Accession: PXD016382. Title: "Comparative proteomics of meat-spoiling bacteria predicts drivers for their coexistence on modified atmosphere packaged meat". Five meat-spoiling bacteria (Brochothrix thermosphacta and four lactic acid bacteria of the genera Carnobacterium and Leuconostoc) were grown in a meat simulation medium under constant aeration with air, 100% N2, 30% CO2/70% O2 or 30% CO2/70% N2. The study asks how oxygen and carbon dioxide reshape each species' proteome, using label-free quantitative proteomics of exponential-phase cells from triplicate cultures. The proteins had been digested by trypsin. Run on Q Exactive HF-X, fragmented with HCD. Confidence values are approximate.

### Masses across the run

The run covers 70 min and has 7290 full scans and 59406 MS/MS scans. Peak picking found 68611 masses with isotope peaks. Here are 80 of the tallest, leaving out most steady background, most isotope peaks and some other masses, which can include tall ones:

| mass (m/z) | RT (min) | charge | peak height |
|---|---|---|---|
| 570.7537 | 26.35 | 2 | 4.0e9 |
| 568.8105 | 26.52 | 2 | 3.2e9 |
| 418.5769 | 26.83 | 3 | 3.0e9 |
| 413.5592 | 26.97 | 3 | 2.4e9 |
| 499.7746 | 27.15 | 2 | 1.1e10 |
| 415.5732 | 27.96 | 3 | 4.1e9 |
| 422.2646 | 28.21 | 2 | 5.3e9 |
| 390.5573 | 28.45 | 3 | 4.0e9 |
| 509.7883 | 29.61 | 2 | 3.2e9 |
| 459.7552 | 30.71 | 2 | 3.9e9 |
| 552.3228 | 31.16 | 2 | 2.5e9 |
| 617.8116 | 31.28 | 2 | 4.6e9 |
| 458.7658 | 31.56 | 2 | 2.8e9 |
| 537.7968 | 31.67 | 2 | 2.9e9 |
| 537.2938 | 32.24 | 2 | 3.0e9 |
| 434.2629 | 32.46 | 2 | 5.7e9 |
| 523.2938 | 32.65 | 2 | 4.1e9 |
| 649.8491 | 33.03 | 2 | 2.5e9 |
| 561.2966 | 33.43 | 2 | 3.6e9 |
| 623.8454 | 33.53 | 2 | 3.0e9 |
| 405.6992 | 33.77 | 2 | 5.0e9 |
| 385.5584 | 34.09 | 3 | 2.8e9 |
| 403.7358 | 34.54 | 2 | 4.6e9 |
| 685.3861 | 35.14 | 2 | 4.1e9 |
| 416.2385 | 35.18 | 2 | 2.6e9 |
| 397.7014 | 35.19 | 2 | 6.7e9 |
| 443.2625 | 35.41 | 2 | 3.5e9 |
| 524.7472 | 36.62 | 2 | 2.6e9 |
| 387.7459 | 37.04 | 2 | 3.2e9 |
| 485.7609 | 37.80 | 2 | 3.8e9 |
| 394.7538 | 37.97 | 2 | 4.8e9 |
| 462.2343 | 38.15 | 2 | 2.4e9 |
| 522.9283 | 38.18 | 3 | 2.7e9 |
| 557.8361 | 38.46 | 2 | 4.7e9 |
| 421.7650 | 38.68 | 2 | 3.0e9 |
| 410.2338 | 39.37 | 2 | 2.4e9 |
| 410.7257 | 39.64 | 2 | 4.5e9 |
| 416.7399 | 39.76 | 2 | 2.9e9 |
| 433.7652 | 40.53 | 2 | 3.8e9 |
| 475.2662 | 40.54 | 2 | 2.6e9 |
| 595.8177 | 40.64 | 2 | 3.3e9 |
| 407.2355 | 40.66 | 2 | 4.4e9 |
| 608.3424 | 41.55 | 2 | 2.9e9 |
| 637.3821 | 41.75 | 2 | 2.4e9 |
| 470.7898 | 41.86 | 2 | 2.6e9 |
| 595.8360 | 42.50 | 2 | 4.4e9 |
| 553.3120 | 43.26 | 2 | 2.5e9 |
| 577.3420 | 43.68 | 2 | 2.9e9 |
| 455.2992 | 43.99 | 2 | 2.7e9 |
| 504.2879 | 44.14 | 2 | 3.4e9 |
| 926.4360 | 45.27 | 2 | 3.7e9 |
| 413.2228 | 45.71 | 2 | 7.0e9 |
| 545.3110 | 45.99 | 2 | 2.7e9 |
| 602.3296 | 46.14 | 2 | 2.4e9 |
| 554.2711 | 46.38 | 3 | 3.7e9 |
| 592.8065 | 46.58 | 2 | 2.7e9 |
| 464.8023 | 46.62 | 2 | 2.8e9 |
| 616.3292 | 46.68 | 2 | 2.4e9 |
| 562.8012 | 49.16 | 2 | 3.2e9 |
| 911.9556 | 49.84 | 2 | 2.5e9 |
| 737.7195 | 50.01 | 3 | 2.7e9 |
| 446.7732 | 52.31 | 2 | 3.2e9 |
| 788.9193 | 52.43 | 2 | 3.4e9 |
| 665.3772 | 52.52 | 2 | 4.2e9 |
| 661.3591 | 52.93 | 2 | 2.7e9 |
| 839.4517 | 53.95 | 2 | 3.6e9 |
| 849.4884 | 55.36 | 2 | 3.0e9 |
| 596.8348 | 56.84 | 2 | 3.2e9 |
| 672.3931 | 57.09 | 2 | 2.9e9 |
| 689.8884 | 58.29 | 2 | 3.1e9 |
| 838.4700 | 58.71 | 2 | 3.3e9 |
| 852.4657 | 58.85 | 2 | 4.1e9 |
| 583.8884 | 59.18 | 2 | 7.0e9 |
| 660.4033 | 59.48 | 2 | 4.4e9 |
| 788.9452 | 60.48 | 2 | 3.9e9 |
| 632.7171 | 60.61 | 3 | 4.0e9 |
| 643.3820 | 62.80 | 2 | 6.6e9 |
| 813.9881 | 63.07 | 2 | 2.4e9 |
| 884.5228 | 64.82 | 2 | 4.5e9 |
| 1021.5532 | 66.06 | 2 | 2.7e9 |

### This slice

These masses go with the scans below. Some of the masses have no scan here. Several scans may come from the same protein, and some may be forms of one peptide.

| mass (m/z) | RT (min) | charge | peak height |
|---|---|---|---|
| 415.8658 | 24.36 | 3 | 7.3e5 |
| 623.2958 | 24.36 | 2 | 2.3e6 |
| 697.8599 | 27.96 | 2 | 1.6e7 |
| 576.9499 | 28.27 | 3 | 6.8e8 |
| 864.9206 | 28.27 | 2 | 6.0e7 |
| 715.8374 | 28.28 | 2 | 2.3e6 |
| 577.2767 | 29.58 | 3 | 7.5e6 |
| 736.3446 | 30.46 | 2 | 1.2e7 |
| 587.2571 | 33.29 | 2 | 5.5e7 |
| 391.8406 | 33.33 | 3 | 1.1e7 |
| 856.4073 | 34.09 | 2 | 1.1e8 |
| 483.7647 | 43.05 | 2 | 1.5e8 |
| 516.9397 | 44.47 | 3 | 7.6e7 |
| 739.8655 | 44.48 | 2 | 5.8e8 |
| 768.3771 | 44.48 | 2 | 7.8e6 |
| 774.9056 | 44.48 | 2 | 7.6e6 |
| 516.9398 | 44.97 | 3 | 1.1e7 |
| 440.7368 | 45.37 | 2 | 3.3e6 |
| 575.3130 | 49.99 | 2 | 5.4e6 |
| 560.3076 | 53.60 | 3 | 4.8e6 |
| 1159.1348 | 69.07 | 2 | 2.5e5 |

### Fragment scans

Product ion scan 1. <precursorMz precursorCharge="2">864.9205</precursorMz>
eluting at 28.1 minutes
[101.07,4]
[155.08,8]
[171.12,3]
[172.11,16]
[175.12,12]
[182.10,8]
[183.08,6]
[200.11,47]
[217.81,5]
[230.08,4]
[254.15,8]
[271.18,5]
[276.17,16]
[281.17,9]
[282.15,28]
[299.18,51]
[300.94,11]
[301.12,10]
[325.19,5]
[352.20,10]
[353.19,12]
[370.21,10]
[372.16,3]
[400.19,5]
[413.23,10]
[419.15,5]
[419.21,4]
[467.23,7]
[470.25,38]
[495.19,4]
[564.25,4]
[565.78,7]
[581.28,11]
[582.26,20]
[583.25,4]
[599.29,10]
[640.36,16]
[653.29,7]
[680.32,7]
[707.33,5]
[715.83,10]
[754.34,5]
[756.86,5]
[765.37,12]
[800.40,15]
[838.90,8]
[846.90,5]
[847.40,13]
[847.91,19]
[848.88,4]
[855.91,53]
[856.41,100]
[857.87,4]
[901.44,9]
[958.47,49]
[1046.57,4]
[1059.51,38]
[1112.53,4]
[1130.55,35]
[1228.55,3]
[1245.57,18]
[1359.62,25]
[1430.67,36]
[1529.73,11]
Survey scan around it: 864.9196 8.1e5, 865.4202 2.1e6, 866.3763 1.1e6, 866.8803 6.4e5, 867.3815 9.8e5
Proposed sequence: QAVANDATGTC[Carbamidomethyl]GIGHTR
Confidence: confident, 99%
Protein: Glutamine--fructose-6-phosphate aminotransferase [isomerizing] (glmS, A0A1D2L2N9)
Fragment annotation: y1 = 175.12, y2 = 276.17, y3 = 413.23, y4 = 470.25, y6 = 640.36, y7 = 800.40, y8 = 901.44, y9 = 958.47, y10 = 1059.51, y11 = 1130.55, y11(2+) = 565.78, y12 = 1245.57, y13 = 1359.62, y13(2+) = 680.32, y14 = 1430.67, y14(2+) = 715.83, y15 = 1529.73, y15(2+) = 765.37, b2 = 200.11, b3 = 299.18, b4 = 370.21, b6 = 599.29, y11-H2O = 1112.53, y12-NH3 = 1228.55, y14-NH3(2+) = 707.33, y15-NH3(2+) = 756.86, b2-H2O = 182.10, b2-NH3 = 183.08, b3-H2O = 281.17, b3-NH3 = 282.15, b4-H2O = 352.20, b4-NH3 = 353.19, b5-NH3 = 467.23, b6-H2O = 581.28, b6-NH3 = 582.26, b7-NH3 = 653.29, b8-NH3 = 754.34, a1 = 101.07, a2 = 172.11, a3 = 271.18, prec-H2O(2+) = 855.91, prec-NH3(2+) = 856.41, int(AV) = 171.12, int(ND) = 230.08, int(AND) = 301.12, int(ANDA) = 372.16, int(VAND) = 400.19

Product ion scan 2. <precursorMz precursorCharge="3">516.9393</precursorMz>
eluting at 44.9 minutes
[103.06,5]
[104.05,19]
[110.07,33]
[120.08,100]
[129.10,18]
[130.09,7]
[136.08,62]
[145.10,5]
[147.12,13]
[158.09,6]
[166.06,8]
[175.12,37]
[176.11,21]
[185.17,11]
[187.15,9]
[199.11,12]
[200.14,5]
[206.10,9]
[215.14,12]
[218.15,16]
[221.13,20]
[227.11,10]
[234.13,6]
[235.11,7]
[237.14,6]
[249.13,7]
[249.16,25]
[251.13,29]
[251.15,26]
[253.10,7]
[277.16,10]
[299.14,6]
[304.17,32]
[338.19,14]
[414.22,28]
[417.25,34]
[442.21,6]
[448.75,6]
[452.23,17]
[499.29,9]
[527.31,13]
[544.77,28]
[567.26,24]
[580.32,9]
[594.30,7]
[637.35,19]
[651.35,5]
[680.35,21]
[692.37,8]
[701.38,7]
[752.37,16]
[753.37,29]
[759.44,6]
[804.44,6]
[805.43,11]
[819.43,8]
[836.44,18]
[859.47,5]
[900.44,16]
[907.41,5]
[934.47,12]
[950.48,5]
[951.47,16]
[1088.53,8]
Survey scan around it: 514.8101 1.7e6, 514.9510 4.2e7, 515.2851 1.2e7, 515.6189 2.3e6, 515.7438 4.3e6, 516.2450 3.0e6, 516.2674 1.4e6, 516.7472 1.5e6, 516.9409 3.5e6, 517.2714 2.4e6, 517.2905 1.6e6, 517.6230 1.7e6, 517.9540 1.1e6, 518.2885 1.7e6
Proposed sequence: FTIVHN[Deamidated]GVIDNYR
Confidence: confident, 98%
Protein: Glutamine--fructose-6-phosphate aminotransferase [isomerizing] (glmS, A0A1D2L2N9)
Fragment annotation: y1 = 175.12, y2 = 338.19, y3 = 452.23, y4 = 567.26, y5 = 680.35, y7 = 836.44, y8 = 951.47, y9 = 1088.53, y9(2+) = 544.77, y10(2+) = 594.30, b2 = 249.13, y1-NH3 = 158.09, y12-H2O(2+) = 692.37, b7-NH3 = 753.37, a2 = 221.13, int(TI-CO) = 187.15, int(TI) = 215.14, int(VH) = 237.14, int(HN[Deamidated]) = 253.10, imm H = 110.07, imm F = 120.08, imm Y = 136.08

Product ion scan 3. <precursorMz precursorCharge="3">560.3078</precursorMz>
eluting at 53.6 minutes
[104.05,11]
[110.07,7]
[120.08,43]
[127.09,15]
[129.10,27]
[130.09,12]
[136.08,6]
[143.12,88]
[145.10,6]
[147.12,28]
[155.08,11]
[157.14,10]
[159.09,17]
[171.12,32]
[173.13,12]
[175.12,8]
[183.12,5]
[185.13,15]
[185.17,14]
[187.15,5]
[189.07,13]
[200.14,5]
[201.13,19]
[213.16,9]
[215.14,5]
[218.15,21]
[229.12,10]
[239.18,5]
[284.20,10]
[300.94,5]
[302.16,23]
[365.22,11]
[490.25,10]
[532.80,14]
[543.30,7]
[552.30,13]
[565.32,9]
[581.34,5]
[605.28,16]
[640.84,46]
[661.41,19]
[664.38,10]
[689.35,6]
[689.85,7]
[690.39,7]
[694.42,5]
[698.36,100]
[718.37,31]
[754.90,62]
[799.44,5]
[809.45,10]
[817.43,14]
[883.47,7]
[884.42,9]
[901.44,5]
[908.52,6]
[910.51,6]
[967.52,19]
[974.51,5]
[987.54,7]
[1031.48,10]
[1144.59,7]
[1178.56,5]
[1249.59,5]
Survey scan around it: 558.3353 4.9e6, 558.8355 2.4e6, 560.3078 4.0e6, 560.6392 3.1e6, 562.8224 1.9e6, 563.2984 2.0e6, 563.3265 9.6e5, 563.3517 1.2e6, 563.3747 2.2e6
Proposed sequence: GLIDSERPGELFFAK
Confidence: confident, 99%
Protein: Glutamine--fructose-6-phosphate aminotransferase [isomerizing] (glmS, A0A1D2L2N9)
Fragment annotation: y1 = 147.12, y2 = 218.15, y3 = 365.22, y3(2+) = 183.12, y11(2+) = 640.84, y12(2+) = 698.36, y13(2+) = 754.90, b2 = 171.12, b3 = 284.20, y1-H2O = 129.10, y1-NH3 = 130.09, y2-H2O = 200.14, y2-NH3 = 201.13, y12-H2O(2+) = 689.35, a2 = 143.12, int(PG-CO) = 127.09, int(PG) = 155.08, int(ID) = 229.12, imm F = 120.08, y12-H2O(2+) M+1 = 689.85

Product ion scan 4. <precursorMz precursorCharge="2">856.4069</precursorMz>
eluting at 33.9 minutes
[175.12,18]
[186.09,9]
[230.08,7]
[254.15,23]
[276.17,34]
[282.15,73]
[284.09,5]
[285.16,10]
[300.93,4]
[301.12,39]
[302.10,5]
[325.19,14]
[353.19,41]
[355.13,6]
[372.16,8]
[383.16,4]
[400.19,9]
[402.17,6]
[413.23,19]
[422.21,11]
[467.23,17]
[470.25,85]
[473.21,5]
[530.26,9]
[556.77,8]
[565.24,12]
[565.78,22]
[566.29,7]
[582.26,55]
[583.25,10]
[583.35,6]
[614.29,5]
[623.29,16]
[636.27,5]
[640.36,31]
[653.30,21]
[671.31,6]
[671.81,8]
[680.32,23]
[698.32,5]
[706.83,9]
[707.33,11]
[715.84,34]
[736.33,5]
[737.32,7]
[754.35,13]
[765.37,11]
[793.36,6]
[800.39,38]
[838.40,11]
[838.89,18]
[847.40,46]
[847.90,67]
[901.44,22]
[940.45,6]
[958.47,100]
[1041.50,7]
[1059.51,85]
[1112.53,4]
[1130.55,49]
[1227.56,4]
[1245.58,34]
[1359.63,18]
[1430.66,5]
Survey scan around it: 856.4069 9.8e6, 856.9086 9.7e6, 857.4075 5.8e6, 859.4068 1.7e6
Relative to scan 1, this peptide measures about 17.03 Da lighter. Shared peaks include scan 1's y11, y11(2+), y12, y13, y13(2+), y14, y14(2+) and y15(2+). Shifted by that mass: scan 1's b3 to 282.15, b4 to 353.19, b6 to 582.26.
Proposed sequence: [Gln->pyro-Glu]-QAVANDATGTC[Carbamidomethyl]GIGHTR
Confidence: confident, 99%
Protein: Glutamine--fructose-6-phosphate aminotransferase [isomerizing] (glmS, A0A1D2L2N9)
Fragment annotation: y1 = 175.12, y2 = 276.17, y3 = 413.23, y4 = 470.25, y6 = 640.36, y7 = 800.39, y8 = 901.44, y9 = 958.47, y10 = 1059.51, y10(2+) = 530.26, y11 = 1130.55, y11(2+) = 565.78, y12 = 1245.58, y12(2+) = 623.29, y13 = 1359.63, y13(2+) = 680.32, y14 = 1430.66, y14(2+) = 715.84, y15(2+) = 765.37, b3 = 282.15, b4 = 353.19, b5 = 467.23, b6 = 582.26, b7 = 653.30, b8 = 754.35, y9-H2O = 940.45, y10-H2O = 1041.50, y11-H2O(2+) = 556.77, y12-H2O = 1227.56, y12-H2O(2+) = 614.29, y13-H2O(2+) = 671.31, y13-NH3(2+) = 671.81, y14-H2O(2+) = 706.83, y14-NH3(2+) = 707.33, b6-NH3 = 565.24, b7-NH3 = 636.27, b8-H2O = 736.33, b8-NH3 = 737.32, b9-H2O = 793.36, a3 = 254.15, a4 = 325.19, prec-H2O(2+) = 847.40, prec-NH3(2+) = 847.90, int(AN) = 186.09, int(ND) = 230.08, int(VAN) = 285.16, int(AND) = 301.12, int(ANDA) = 372.16, int(VAND) = 400.19, int(NDAT) = 402.17

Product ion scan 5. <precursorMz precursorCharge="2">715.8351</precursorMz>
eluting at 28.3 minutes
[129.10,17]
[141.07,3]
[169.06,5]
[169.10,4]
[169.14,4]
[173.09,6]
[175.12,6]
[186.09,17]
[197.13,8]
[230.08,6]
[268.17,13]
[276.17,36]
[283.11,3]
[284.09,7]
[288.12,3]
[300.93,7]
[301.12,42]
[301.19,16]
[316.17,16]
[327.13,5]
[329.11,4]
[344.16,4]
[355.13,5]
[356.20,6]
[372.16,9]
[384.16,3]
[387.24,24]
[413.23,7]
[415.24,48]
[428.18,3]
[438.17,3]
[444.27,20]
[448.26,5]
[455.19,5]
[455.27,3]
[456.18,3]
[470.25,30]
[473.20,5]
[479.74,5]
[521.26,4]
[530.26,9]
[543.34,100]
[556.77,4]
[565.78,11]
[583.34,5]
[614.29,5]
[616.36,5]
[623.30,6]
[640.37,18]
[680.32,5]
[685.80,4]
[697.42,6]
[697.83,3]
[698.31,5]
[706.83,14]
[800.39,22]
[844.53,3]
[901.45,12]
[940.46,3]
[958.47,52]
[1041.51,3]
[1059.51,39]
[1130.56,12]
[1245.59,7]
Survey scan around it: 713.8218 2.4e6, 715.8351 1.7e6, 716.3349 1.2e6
Compared with scan 1, the neutral mass is about 298.17 Da lighter. The two peak together, so the shorter may have broken off the longer in the ion source. Recurring here: scan 1's y7, y8, y9, y10, y11, y11(2+), y12 and y13(2+). Moved by the same mass: scan 1's b6 to 301.12 (b3 here).
Proposed sequence: ANDATGTC[Carbamidomethyl]GIGHTR
Confidence: confident, 99%
Protein: Glutamine--fructose-6-phosphate aminotransferase [isomerizing] (glmS, A0A1D2L2N9)
Fragment annotation: y1 = 175.12, y2 = 276.17, y3 = 413.23, y4 = 470.25, y5 = 583.34, y6 = 640.37, y7 = 800.39, y8 = 901.45, y9 = 958.47, y9(2+) = 479.74, y10 = 1059.51, y10(2+) = 530.26, y11 = 1130.56, y11(2+) = 565.78, y12 = 1245.59, y12(2+) = 623.30, y13(2+) = 680.32, b2 = 186.09, b3 = 301.12, b4 = 372.16, b5 = 473.20, y9-H2O = 940.46, y10-H2O = 1041.51, y10-H2O(2+) = 521.26, y11-H2O(2+) = 556.77, y12-H2O(2+) = 614.29, b2-NH3 = 169.06, b3-H2O = 283.11, b3-NH3 = 284.09, b4-NH3 = 355.13, b5-H2O = 455.19, b5-NH3 = 456.18, a4 = 344.16, prec-H2O(2+) = 706.83, int(AT) = 173.09, int(ND) = 230.08, int(DAT) = 288.12

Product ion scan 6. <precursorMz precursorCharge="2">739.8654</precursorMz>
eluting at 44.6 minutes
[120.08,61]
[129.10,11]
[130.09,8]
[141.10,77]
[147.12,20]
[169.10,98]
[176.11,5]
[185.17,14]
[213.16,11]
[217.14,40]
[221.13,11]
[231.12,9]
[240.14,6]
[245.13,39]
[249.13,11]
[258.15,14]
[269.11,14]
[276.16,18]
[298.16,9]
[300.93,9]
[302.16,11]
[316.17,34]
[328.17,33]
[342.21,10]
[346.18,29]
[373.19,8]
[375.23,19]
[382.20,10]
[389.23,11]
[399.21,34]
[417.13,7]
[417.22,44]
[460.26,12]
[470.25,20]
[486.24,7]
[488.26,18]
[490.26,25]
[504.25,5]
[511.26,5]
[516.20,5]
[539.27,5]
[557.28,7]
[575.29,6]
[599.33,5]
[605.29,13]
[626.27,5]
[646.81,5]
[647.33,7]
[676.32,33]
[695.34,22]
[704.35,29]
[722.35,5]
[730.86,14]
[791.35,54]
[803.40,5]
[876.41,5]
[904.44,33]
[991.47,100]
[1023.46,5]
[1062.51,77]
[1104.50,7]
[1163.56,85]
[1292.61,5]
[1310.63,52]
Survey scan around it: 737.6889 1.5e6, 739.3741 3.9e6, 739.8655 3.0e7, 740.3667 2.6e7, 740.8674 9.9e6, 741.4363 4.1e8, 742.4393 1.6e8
Proposed sequence: APFTASIDADDVEK
Confidence: confident, 99%
Protein: Glutamine--fructose-6-phosphate aminotransferase [isomerizing] (glmS, A0A1D2L2N9)
Fragment annotation: y1 = 147.12, y2 = 276.16, y3 = 375.23, y4 = 490.26, y5 = 605.29, y6 = 676.32, y7 = 791.35, y8 = 904.44, y9 = 991.47, y10 = 1062.51, y11 = 1163.56, y12 = 1310.63, y13(2+) = 704.35, b2 = 169.10, b3 = 316.17, b4 = 417.22, b5 = 488.26, b6 = 575.29, b8 = 803.40, b11 = 1104.50, y1-H2O = 129.10, y1-NH3 = 130.09, y2-H2O = 258.15, y12-H2O = 1292.61, y12-H2O(2+) = 646.81, y13-H2O(2+) = 695.34, b3-H2O = 298.16, b4-H2O = 399.21, b5-H2O = 470.25, b6-H2O = 557.28, a2 = 141.10, a5 = 460.26, prec-H2O(2+) = 730.86, int(PF-CO) = 217.14, int(FT-CO) = 221.13, int(FT-H2O) = 231.12, int(PF) = 245.13, int(FT) = 249.13, int(PFT-H2O) = 328.17, int(PFT) = 346.18, int(DADD) = 417.13, int(PFTAS) = 504.25, imm F = 120.08

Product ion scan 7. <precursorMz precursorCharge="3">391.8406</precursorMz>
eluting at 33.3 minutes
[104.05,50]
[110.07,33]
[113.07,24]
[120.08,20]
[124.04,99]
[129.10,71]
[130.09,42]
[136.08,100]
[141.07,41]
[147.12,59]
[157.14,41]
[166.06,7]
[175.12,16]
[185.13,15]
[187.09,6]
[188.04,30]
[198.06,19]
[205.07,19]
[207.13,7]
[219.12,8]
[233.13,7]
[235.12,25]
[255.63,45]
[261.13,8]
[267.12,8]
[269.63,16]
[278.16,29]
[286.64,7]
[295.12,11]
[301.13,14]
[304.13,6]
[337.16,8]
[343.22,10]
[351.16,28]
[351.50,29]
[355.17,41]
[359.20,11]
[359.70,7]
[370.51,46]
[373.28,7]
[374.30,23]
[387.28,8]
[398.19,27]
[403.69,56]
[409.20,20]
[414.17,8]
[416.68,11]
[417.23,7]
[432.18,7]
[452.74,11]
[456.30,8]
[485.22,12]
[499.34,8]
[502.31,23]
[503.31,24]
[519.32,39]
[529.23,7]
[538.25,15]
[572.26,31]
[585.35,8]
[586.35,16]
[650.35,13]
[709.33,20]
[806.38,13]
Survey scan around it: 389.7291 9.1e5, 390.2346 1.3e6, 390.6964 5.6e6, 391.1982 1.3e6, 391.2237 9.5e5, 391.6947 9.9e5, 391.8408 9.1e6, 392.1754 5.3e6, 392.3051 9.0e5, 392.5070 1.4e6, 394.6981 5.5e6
Proposed sequence: GM[Oxidation]YPHYMMK
Confidence: confident, 99%
Protein: Glutamine--fructose-6-phosphate aminotransferase [isomerizing] (glmS, A0A1D2L2N9)
Fragment annotation: y1 = 147.12, y2 = 278.16, y3 = 409.20, y4 = 572.26, y4(2+) = 286.64, y5 = 709.33, y5(2+) = 355.17, y6 = 806.38, y6(2+) = 403.69, y7(2+) = 485.22, b2 = 205.07, y1-H2O = 129.10, y1-NH3 = 130.09, y2-NH3 = 261.13, b2-CH4SO = 141.07, b3-CH4SO = 304.13, b5-CH4SO = 538.25, prec-CH4SO(3+) = 370.51, int(YPH) = 398.19, int(HYM) = 432.18, int(PHYM) = 529.23, imm M = 104.05, imm H = 110.07, imm Y = 136.08

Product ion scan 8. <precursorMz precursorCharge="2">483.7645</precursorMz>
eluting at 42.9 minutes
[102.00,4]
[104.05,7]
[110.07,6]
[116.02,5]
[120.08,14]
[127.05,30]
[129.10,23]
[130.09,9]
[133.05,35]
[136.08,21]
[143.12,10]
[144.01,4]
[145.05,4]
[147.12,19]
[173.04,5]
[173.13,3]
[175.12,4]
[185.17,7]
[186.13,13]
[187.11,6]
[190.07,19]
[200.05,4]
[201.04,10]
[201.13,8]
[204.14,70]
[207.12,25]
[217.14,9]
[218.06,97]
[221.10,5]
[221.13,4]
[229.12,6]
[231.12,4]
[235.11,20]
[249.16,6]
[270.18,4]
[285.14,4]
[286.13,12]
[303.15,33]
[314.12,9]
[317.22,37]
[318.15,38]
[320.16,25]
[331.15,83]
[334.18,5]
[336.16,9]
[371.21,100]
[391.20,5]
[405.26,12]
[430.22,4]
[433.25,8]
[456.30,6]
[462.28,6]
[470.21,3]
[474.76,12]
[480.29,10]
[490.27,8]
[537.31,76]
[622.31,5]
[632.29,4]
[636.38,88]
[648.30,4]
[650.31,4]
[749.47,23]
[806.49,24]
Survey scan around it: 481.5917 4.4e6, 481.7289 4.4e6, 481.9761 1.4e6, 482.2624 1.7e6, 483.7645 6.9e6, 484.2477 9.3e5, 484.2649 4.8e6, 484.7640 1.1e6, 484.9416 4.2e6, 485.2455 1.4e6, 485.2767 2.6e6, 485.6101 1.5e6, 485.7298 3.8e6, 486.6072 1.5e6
Proposed sequence: C[Carbamidomethyl]GIVGYIGK
Confidence: confident, 99%
Protein: Glutamine--fructose-6-phosphate aminotransferase [isomerizing] (glmS, A0A1D2L2N9)
Fragment annotation: y1 = 147.12, y2 = 204.14, y3 = 317.22, y4 = 480.29, y5 = 537.31, y6 = 636.38, y7 = 749.47, y8 = 806.49, b2 = 218.06, b3 = 331.15, b4 = 430.22, b6 = 650.31, y1-H2O = 129.10, y1-NH3 = 130.09, y2-H2O = 186.13, y2-NH3 = 187.11, y4-H2O = 462.28, b2-H2O = 200.05, b6-H2O = 632.29, a1 = 133.05, a2 = 190.07, a3 = 303.15, a6 = 622.31, prec-H2O(2+) = 474.76, int(GY) = 221.10, int(GIV) = 270.18, int(VGY) = 320.16, int(GYI) = 334.18, int(GYIG) = 391.20, int(IVGY) = 433.25, imm Y = 136.08

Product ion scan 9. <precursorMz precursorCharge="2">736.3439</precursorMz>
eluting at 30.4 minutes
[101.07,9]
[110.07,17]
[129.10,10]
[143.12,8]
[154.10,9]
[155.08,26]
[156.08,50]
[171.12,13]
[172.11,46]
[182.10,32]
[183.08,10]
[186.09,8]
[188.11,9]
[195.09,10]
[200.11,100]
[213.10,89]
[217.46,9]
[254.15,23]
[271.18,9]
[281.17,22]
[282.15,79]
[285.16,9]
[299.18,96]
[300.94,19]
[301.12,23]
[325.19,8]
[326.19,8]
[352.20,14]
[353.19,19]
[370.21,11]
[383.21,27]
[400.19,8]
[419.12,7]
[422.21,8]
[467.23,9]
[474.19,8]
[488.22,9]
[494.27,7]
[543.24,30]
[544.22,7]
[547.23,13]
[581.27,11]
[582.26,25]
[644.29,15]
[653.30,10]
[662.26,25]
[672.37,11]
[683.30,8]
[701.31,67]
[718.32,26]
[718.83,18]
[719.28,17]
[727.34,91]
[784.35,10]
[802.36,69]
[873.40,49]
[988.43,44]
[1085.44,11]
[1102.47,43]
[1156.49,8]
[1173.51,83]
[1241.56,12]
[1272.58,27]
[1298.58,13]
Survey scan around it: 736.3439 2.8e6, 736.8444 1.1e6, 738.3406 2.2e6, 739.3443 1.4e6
Relative to scan 1, this peptide measures about 257.15 Da lighter. The peaks in common include scan 1's b2, b3 and b4. Moved by the same mass: that scan's y3 to 156.08 (y1 here), y4 to 213.10 (y2 here), y6 to 383.21 (y4 here), y7 to 543.24 (y5 here), y8 to 644.29 (y6 here).
Proposed sequence: QAVANDATGTC[Carbamidomethyl]GIGH
Confidence: confident, 99%
Protein: Glutamine--fructose-6-phosphate aminotransferase [isomerizing] (glmS, A0A1D2L2N9)
Fragment annotation: y1 = 156.08, y2 = 213.10, y3 = 326.19, y4 = 383.21, y5 = 543.24, y6 = 644.29, y7 = 701.31, y8 = 802.36, y9 = 873.40, y10 = 988.43, y11 = 1102.47, y12 = 1173.51, y13 = 1272.58, b2 = 200.11, b3 = 299.18, b4 = 370.21, y2-H2O = 195.09, y7-H2O = 683.30, y8-H2O = 784.35, y11-NH3 = 1085.44, y12-NH3 = 1156.49, b2-H2O = 182.10, b2-NH3 = 183.08, b3-H2O = 281.17, b3-NH3 = 282.15, b4-H2O = 352.20, b4-NH3 = 353.19, b5-NH3 = 467.23, b6-H2O = 581.27, b6-NH3 = 582.26, b7-NH3 = 653.30, b13-H2O = 1241.56, b14-H2O = 1298.58, a1 = 101.07, a2 = 172.11, a3 = 271.18, prec-H2O(2+) = 727.34, int(AV-CO) = 143.12, int(AV) = 171.12, int(AN) = 186.09, int(VAN) = 285.16, int(AND) = 301.12, int(VAND) = 400.19, imm H = 110.07

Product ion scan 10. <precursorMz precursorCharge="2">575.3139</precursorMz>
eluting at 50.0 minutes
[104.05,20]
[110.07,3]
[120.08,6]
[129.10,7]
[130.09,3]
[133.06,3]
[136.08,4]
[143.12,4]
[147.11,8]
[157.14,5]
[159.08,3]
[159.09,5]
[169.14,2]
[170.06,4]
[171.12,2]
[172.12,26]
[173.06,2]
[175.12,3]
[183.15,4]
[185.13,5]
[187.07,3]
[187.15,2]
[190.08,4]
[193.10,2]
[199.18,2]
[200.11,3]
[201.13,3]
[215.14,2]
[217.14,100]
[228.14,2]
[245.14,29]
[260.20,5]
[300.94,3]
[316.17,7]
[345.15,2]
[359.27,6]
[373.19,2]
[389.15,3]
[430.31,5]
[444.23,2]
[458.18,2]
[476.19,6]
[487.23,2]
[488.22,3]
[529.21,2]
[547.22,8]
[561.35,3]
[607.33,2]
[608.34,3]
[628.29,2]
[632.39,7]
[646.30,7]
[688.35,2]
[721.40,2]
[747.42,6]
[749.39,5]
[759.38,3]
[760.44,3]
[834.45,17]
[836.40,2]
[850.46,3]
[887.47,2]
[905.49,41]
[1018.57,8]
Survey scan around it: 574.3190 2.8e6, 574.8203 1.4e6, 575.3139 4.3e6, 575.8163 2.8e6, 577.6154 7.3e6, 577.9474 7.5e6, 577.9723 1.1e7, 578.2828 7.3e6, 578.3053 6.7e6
Proposed sequence: MLASDAMAVIK
Confidence: confident, 99%
Protein: Glutamine--fructose-6-phosphate aminotransferase [isomerizing] (glmS, A0A1D2L2N9)
Fragment annotation: y1 = 147.11, y2 = 260.20, y3 = 359.27, y4 = 430.31, y5 = 561.35, y6 = 632.39, y7 = 747.42, y8 = 834.45, y9 = 905.49, y10 = 1018.57, b2 = 245.14, b3 = 316.17, y1-H2O = 129.10, y1-NH3 = 130.09, y9-H2O = 887.47, a2 = 217.14, int(AV-CO) = 143.12, int(LA-CO) = 157.14, int(AS) = 159.08, int(AV) = 171.12, int(LA) = 185.13, int(DA) = 187.07, int(ASDA) = 345.15, int(AMAV) = 373.19, int(DAMA) = 389.15, imm M = 104.05

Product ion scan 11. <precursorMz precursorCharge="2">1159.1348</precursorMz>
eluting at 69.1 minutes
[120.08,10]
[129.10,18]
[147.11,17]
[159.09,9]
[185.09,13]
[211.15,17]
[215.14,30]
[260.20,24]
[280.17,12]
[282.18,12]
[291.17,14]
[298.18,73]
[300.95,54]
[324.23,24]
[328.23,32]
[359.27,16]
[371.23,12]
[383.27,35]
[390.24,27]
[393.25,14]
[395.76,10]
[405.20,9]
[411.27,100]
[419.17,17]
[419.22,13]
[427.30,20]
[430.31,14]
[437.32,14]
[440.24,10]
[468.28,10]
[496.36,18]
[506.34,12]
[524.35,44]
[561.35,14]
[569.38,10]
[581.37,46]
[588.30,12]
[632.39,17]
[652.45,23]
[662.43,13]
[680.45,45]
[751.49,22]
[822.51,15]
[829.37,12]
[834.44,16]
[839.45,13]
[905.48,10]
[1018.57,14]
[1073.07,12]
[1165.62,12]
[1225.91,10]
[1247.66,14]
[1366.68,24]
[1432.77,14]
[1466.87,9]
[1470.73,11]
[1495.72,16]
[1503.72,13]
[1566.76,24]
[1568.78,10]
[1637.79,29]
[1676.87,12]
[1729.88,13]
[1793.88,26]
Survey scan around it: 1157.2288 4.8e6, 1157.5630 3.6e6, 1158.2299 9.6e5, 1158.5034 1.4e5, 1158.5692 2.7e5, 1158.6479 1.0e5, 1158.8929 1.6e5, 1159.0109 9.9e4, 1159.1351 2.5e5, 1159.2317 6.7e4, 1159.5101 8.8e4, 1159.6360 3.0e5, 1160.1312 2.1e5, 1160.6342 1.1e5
Compared with scan 10, the neutral mass is about 1167.64 Da heavier. The peaks in common include scan 10's y2, y3, y4, y5, y6, y8, y9 and y10.
Proposed sequence: SPLLIGVAAESNM[Oxidation]LASDAMAVIK
Confidence: fairly confident, 90%
Protein: Glutamine--fructose-6-phosphate aminotransferase [isomerizing] (glmS, A0A1D2L2N9)
Fragment annotation: y1 = 147.11, y2 = 260.20, y3 = 359.27, y4 = 430.31, y5 = 561.35, y6 = 632.39, y8 = 834.44, y9 = 905.48, y10 = 1018.57, y11 = 1165.62, y13 = 1366.68, y14 = 1495.72, y15 = 1566.76, y16 = 1637.79, y18 = 1793.88, b2 = 185.09, b3 = 298.18, b4 = 411.27, b5 = 524.35, b6 = 581.37, b7 = 680.45, b8 = 751.49, b9 = 822.51, y1-H2O = 129.10, b3-H2O = 280.17, b4-H2O = 393.25, b5-H2O = 506.34, b7-H2O = 662.43, a4 = 383.27, a5 = 496.36, a7 = 652.45, int(PL) = 211.15, int(PLL) = 324.23, int(PLLI) = 437.32

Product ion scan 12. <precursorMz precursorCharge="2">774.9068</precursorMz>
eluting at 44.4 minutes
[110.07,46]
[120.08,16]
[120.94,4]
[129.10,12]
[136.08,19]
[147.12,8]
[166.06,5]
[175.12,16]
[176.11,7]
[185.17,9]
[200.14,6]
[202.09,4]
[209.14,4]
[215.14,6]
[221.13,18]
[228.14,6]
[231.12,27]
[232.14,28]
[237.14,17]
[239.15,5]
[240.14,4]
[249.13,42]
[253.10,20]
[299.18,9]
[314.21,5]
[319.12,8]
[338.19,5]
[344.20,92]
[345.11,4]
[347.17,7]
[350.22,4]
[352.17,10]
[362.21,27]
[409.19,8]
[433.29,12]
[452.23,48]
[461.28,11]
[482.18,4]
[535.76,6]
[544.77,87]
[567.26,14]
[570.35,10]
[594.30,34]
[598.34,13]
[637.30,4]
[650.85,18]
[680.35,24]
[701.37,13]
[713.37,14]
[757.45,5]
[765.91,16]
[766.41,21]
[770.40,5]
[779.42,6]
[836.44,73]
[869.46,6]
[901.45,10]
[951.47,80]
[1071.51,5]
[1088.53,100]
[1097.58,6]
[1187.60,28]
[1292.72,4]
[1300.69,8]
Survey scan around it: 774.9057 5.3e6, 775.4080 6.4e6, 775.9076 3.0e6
The same neutral mass as scan 2, in a different charge state and at about the same time. The peaks in common include scan 2's y3, y4, y5, y7, y8, y9, y9(2+) and y10(2+).
Proposed sequence: FTIVHN[Deamidated]GVIDNYR
Confidence: confident, 99%
Protein: Glutamine--fructose-6-phosphate aminotransferase [isomerizing] (glmS, A0A1D2L2N9)
Fragment annotation: y1 = 175.12, y2 = 338.19, y3 = 452.23, y4 = 567.26, y5 = 680.35, y6 = 779.42, y7 = 836.44, y8 = 951.47, y9 = 1088.53, y9(2+) = 544.77, y10 = 1187.60, y10(2+) = 594.30, y11 = 1300.69, y11(2+) = 650.85, y12(2+) = 701.37, b2 = 249.13, b3 = 362.21, b4 = 461.28, b5 = 598.34, b6 = 713.37, b7 = 770.40, b8 = 869.46, b10 = 1097.58, y9-NH3 = 1071.51, y9-H2O(2+) = 535.76, b2-H2O = 231.12, b3-H2O = 344.20, a2 = 221.13, a4 = 433.29, a5 = 570.35, int(VH-CO) = 209.14, int(TI) = 215.14, int(VH) = 237.14, int(HN[Deamidated]) = 253.10, int(TIV) = 314.21, int(IVH) = 350.22, int(VHN[Deamidated]) = 352.17, int(VHN[Deamidated]G) = 409.19, imm H = 110.07, imm F = 120.08, imm Y = 136.08

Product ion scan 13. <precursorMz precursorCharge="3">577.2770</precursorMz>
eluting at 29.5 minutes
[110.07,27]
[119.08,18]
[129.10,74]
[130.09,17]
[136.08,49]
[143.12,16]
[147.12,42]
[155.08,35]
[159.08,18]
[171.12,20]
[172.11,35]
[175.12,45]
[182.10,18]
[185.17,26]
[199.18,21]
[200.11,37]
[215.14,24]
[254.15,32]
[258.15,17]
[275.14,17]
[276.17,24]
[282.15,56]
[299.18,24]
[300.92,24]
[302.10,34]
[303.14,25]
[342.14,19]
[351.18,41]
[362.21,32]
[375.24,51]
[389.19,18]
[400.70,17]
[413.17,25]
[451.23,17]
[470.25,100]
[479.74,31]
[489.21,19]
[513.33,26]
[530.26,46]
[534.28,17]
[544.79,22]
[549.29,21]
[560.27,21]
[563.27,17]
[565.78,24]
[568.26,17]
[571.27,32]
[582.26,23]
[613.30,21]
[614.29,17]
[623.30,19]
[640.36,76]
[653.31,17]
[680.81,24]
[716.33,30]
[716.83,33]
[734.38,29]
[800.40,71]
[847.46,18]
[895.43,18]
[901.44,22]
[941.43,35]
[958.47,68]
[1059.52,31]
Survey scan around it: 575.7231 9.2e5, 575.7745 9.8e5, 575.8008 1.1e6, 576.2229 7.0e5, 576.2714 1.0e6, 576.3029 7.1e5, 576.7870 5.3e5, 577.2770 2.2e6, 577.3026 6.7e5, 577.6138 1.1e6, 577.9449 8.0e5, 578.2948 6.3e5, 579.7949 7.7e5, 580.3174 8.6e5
Against scan 1, this peptide measures about 0.98 Da heavier. Recurring here: scan 1's y2, y4, y6, y7, y8, y9, y10 and y11(2+). Shifted by that mass, divided by the ion's charge: that scan's y13(2+) to 680.81, y14(2+) to 716.33.
Proposed sequence: QAVAN[Deamidated]DATGTC[Carbamidomethyl]GIGHTR
Confidence: confident, 99%
Protein: Glutamine--fructose-6-phosphate aminotransferase [isomerizing] (glmS, A0A1D2L2N9)
Fragment annotation: y1 = 175.12, y2 = 276.17, y4 = 470.25, y6 = 640.36, y7 = 800.40, y7(2+) = 400.70, y8 = 901.44, y8(2+) = 451.23, y9 = 958.47, y9(2+) = 479.74, y10 = 1059.52, y10(2+) = 530.26, y11(2+) = 565.78, y12(2+) = 623.30, y13(2+) = 680.81, y14(2+) = 716.33, b2 = 200.11, b3 = 299.18, y9-NH3 = 941.43, y12-H2O(2+) = 614.29, b2-H2O = 182.10, b3-NH3 = 282.15, b6-H2O = 582.26, a2 = 172.11, prec-H2O(3+) = 571.27, int(AV-CO) = 143.12, int(TG) = 159.08, int(AV) = 171.12, int(AN[Deamidated]D) = 302.10, imm H = 110.07, y14(2+) M+1 = 716.83

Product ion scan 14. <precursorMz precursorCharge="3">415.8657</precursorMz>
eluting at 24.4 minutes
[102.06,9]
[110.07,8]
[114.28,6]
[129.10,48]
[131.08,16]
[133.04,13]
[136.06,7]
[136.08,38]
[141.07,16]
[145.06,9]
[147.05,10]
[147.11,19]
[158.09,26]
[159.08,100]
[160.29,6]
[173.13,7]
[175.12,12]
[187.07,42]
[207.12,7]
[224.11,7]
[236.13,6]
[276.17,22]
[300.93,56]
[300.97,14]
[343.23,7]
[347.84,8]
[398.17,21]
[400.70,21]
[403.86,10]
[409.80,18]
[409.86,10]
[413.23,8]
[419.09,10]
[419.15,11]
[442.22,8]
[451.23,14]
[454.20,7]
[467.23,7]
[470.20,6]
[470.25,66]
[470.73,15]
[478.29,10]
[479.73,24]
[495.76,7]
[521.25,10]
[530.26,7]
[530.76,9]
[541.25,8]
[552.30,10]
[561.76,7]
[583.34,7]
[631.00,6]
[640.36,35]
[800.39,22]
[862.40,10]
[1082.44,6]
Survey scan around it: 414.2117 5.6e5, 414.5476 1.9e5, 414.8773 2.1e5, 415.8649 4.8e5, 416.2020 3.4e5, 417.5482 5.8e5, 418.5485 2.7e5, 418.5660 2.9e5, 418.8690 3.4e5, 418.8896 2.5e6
Against scan 5, the neutral mass is about 185.08 Da lighter. The peaks in common include scan 5's y2, y3, y4, y5, y6, y7, y9(2+) and y10(2+). Moved by the same mass: that scan's b4 to 187.07 (b2 here).
Proposed sequence: DATGTC[Carbamidomethyl]GIGHTR
Confidence: confident, 99%
Protein: Glutamine--fructose-6-phosphate aminotransferase [isomerizing] (glmS, A0A1D2L2N9)
Fragment annotation: y1 = 175.12, y2 = 276.17, y3 = 413.23, y3(2+) = 207.12, y4 = 470.25, y5 = 583.34, y6 = 640.36, y7 = 800.39, y7(2+) = 400.70, y8(2+) = 451.23, y9(2+) = 479.73, y10(2+) = 530.26, b2 = 187.07, y1-NH3 = 158.09, y8-H2O(2+) = 442.22, y9-H2O(2+) = 470.73, y10-H2O(2+) = 521.25, a2 = 159.08, prec-H2O(3+) = 409.86, imm H = 110.07, imm C(cam) = 133.04, y10(2+) M+1 = 530.76

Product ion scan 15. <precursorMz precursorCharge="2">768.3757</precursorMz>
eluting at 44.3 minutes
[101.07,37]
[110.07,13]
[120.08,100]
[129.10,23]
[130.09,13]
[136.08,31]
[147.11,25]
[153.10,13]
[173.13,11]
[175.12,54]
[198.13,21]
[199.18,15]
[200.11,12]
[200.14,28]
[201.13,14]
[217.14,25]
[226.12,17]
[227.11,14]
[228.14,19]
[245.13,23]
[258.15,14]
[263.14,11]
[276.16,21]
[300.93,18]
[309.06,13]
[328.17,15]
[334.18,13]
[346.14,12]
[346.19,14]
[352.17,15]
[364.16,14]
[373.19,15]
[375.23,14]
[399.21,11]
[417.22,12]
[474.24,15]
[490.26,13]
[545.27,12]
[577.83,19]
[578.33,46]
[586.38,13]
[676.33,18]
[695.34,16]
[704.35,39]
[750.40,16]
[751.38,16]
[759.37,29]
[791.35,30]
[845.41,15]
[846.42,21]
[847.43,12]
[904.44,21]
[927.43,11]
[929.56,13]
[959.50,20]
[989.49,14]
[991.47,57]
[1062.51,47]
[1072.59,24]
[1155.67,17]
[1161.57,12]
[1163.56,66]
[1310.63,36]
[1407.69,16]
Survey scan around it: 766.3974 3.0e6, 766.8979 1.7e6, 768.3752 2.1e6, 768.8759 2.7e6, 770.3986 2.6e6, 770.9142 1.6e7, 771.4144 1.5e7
Compared with scan 6, this peptide measures about 57.02 Da heavier. The peaks in common include scan 6's y6, y7, y8, y9, y10, y11, y12 and y13(2+). Shifted by that mass: scan 6's b2 to 226.12, b3 to 373.19, b4 to 474.24.
Proposed sequence: [Carbamidomethyl]-APFTASIDADDVEK
Confidence: fairly confident, 85%
Other possibilities: anything else (doubtful, 15%)
Protein: Glutamine--fructose-6-phosphate aminotransferase [isomerizing] (glmS, A0A1D2L2N9)
Fragment annotation: y1 = 147.11, y2 = 276.16, y3 = 375.23, y4 = 490.26, y6 = 676.33, y7 = 791.35, y8 = 904.44, y9 = 991.47, y10 = 1062.51, y11 = 1163.56, y12 = 1310.63, y13 = 1407.69, y13(2+) = 704.35, b2 = 226.12, b3 = 373.19, b4 = 474.24, y1-H2O = 129.10, y1-NH3 = 130.09, y2-H2O = 258.15, y13-H2O(2+) = 695.34, a1 = 101.07, a2 = 198.13, prec-H2O(2+) = 759.37, int(SI-CO) = 173.13, int(SI) = 201.13, int(PF-CO) = 217.14, int(PF) = 245.13, int(PFTA) = 417.22, imm F = 120.08

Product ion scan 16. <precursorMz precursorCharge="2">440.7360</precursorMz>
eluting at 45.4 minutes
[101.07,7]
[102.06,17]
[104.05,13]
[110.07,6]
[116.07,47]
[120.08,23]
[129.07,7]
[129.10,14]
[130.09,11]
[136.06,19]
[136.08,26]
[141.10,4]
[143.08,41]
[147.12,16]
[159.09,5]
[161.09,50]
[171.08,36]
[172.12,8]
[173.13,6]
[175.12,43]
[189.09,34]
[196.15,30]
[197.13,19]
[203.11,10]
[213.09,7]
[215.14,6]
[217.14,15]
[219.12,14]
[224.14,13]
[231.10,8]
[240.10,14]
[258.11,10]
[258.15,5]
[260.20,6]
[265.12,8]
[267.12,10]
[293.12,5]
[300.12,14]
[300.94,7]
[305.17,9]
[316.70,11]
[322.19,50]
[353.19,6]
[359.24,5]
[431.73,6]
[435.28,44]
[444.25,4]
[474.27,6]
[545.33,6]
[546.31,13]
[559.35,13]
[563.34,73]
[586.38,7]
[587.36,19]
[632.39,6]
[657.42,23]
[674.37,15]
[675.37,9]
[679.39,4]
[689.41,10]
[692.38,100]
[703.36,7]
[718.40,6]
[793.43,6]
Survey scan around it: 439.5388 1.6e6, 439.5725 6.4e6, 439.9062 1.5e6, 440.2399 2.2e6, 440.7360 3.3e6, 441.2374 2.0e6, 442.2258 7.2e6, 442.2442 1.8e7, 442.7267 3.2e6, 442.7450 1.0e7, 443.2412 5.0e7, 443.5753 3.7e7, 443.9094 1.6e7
Proposed sequence: STEQIFR
Confidence: confident, 99%
Protein: Glutamine--fructose-6-phosphate aminotransferase [isomerizing] (glmS, A0A1D2L2N9)
Fragment annotation: y1 = 175.12, y2 = 322.19, y3 = 435.28, y4 = 563.34, y5 = 692.38, y6 = 793.43, b2 = 189.09, y2-NH3 = 305.17, y4-H2O = 545.33, y4-NH3 = 546.31, y5-H2O = 674.37, b2-H2O = 171.08, b3-H2O = 300.12, a2 = 161.09, prec-H2O(2+) = 431.73, int(TE-CO) = 203.11, int(TE-H2O) = 213.09, int(TE) = 231.10, int(EQ-H2O) = 240.10, int(EQ) = 258.11, imm Q = 101.07, imm E = 102.06, imm F = 120.08

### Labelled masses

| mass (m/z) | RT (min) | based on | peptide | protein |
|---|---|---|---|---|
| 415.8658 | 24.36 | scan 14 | DATGTC[Carbamidomethyl]GIGHTR | glmS |
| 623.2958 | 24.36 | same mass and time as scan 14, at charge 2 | DATGTC[Carbamidomethyl]GIGHTR | glmS |
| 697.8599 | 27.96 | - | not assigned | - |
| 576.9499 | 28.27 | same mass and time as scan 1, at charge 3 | QAVANDATGTC[Carbamidomethyl]GIGHTR | glmS |
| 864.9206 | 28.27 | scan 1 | QAVANDATGTC[Carbamidomethyl]GIGHTR | glmS |
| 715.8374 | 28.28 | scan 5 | ANDATGTC[Carbamidomethyl]GIGHTR | glmS |
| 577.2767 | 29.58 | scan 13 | QAVAN[Deamidated]DATGTC[Carbamidomethyl]GIGHTR | glmS |
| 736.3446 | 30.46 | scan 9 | QAVANDATGTC[Carbamidomethyl]GIGH | glmS |
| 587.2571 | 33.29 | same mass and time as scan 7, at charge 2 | GM[Oxidation]YPHYMMK | glmS |
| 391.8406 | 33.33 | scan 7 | GM[Oxidation]YPHYMMK | glmS |
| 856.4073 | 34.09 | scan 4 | [Gln->pyro-Glu]-QAVANDATGTC[Carbamidomethyl]GIGHTR | glmS |
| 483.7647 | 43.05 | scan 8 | C[Carbamidomethyl]GIVGYIGK | glmS |
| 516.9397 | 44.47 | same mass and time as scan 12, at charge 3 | FTIVHN[Deamidated]GVIDNYR | glmS |
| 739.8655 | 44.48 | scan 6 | APFTASIDADDVEK | glmS |
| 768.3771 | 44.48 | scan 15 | [Carbamidomethyl]-APFTASIDADDVEK | glmS |
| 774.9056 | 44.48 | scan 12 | FTIVHN[Deamidated]GVIDNYR | glmS |
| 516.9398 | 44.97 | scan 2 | FTIVHN[Deamidated]GVIDNYR | glmS |
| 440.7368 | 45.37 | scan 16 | STEQIFR | glmS |
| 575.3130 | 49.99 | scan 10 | MLASDAMAVIK | glmS |
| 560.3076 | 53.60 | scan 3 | GLIDSERPGELFFAK | glmS |
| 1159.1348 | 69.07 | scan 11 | SPLLIGVAAESNM[Oxidation]LASDAMAVIK | glmS |

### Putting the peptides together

- Scans 1, 2, 3, 4, 5, 6, 7, 8, 9, 10, 11, 12, 13, 14, 15 and 16: 12 peptides of Glutamine--fructose-6-phosphate aminotransferase [isomerizing] (glmS, A0A1D2L2N9). These scans cover residues 2-10, 56-72, 94-106, 140-146, 159-173, 176-198 and 233-255 of its 601 residues.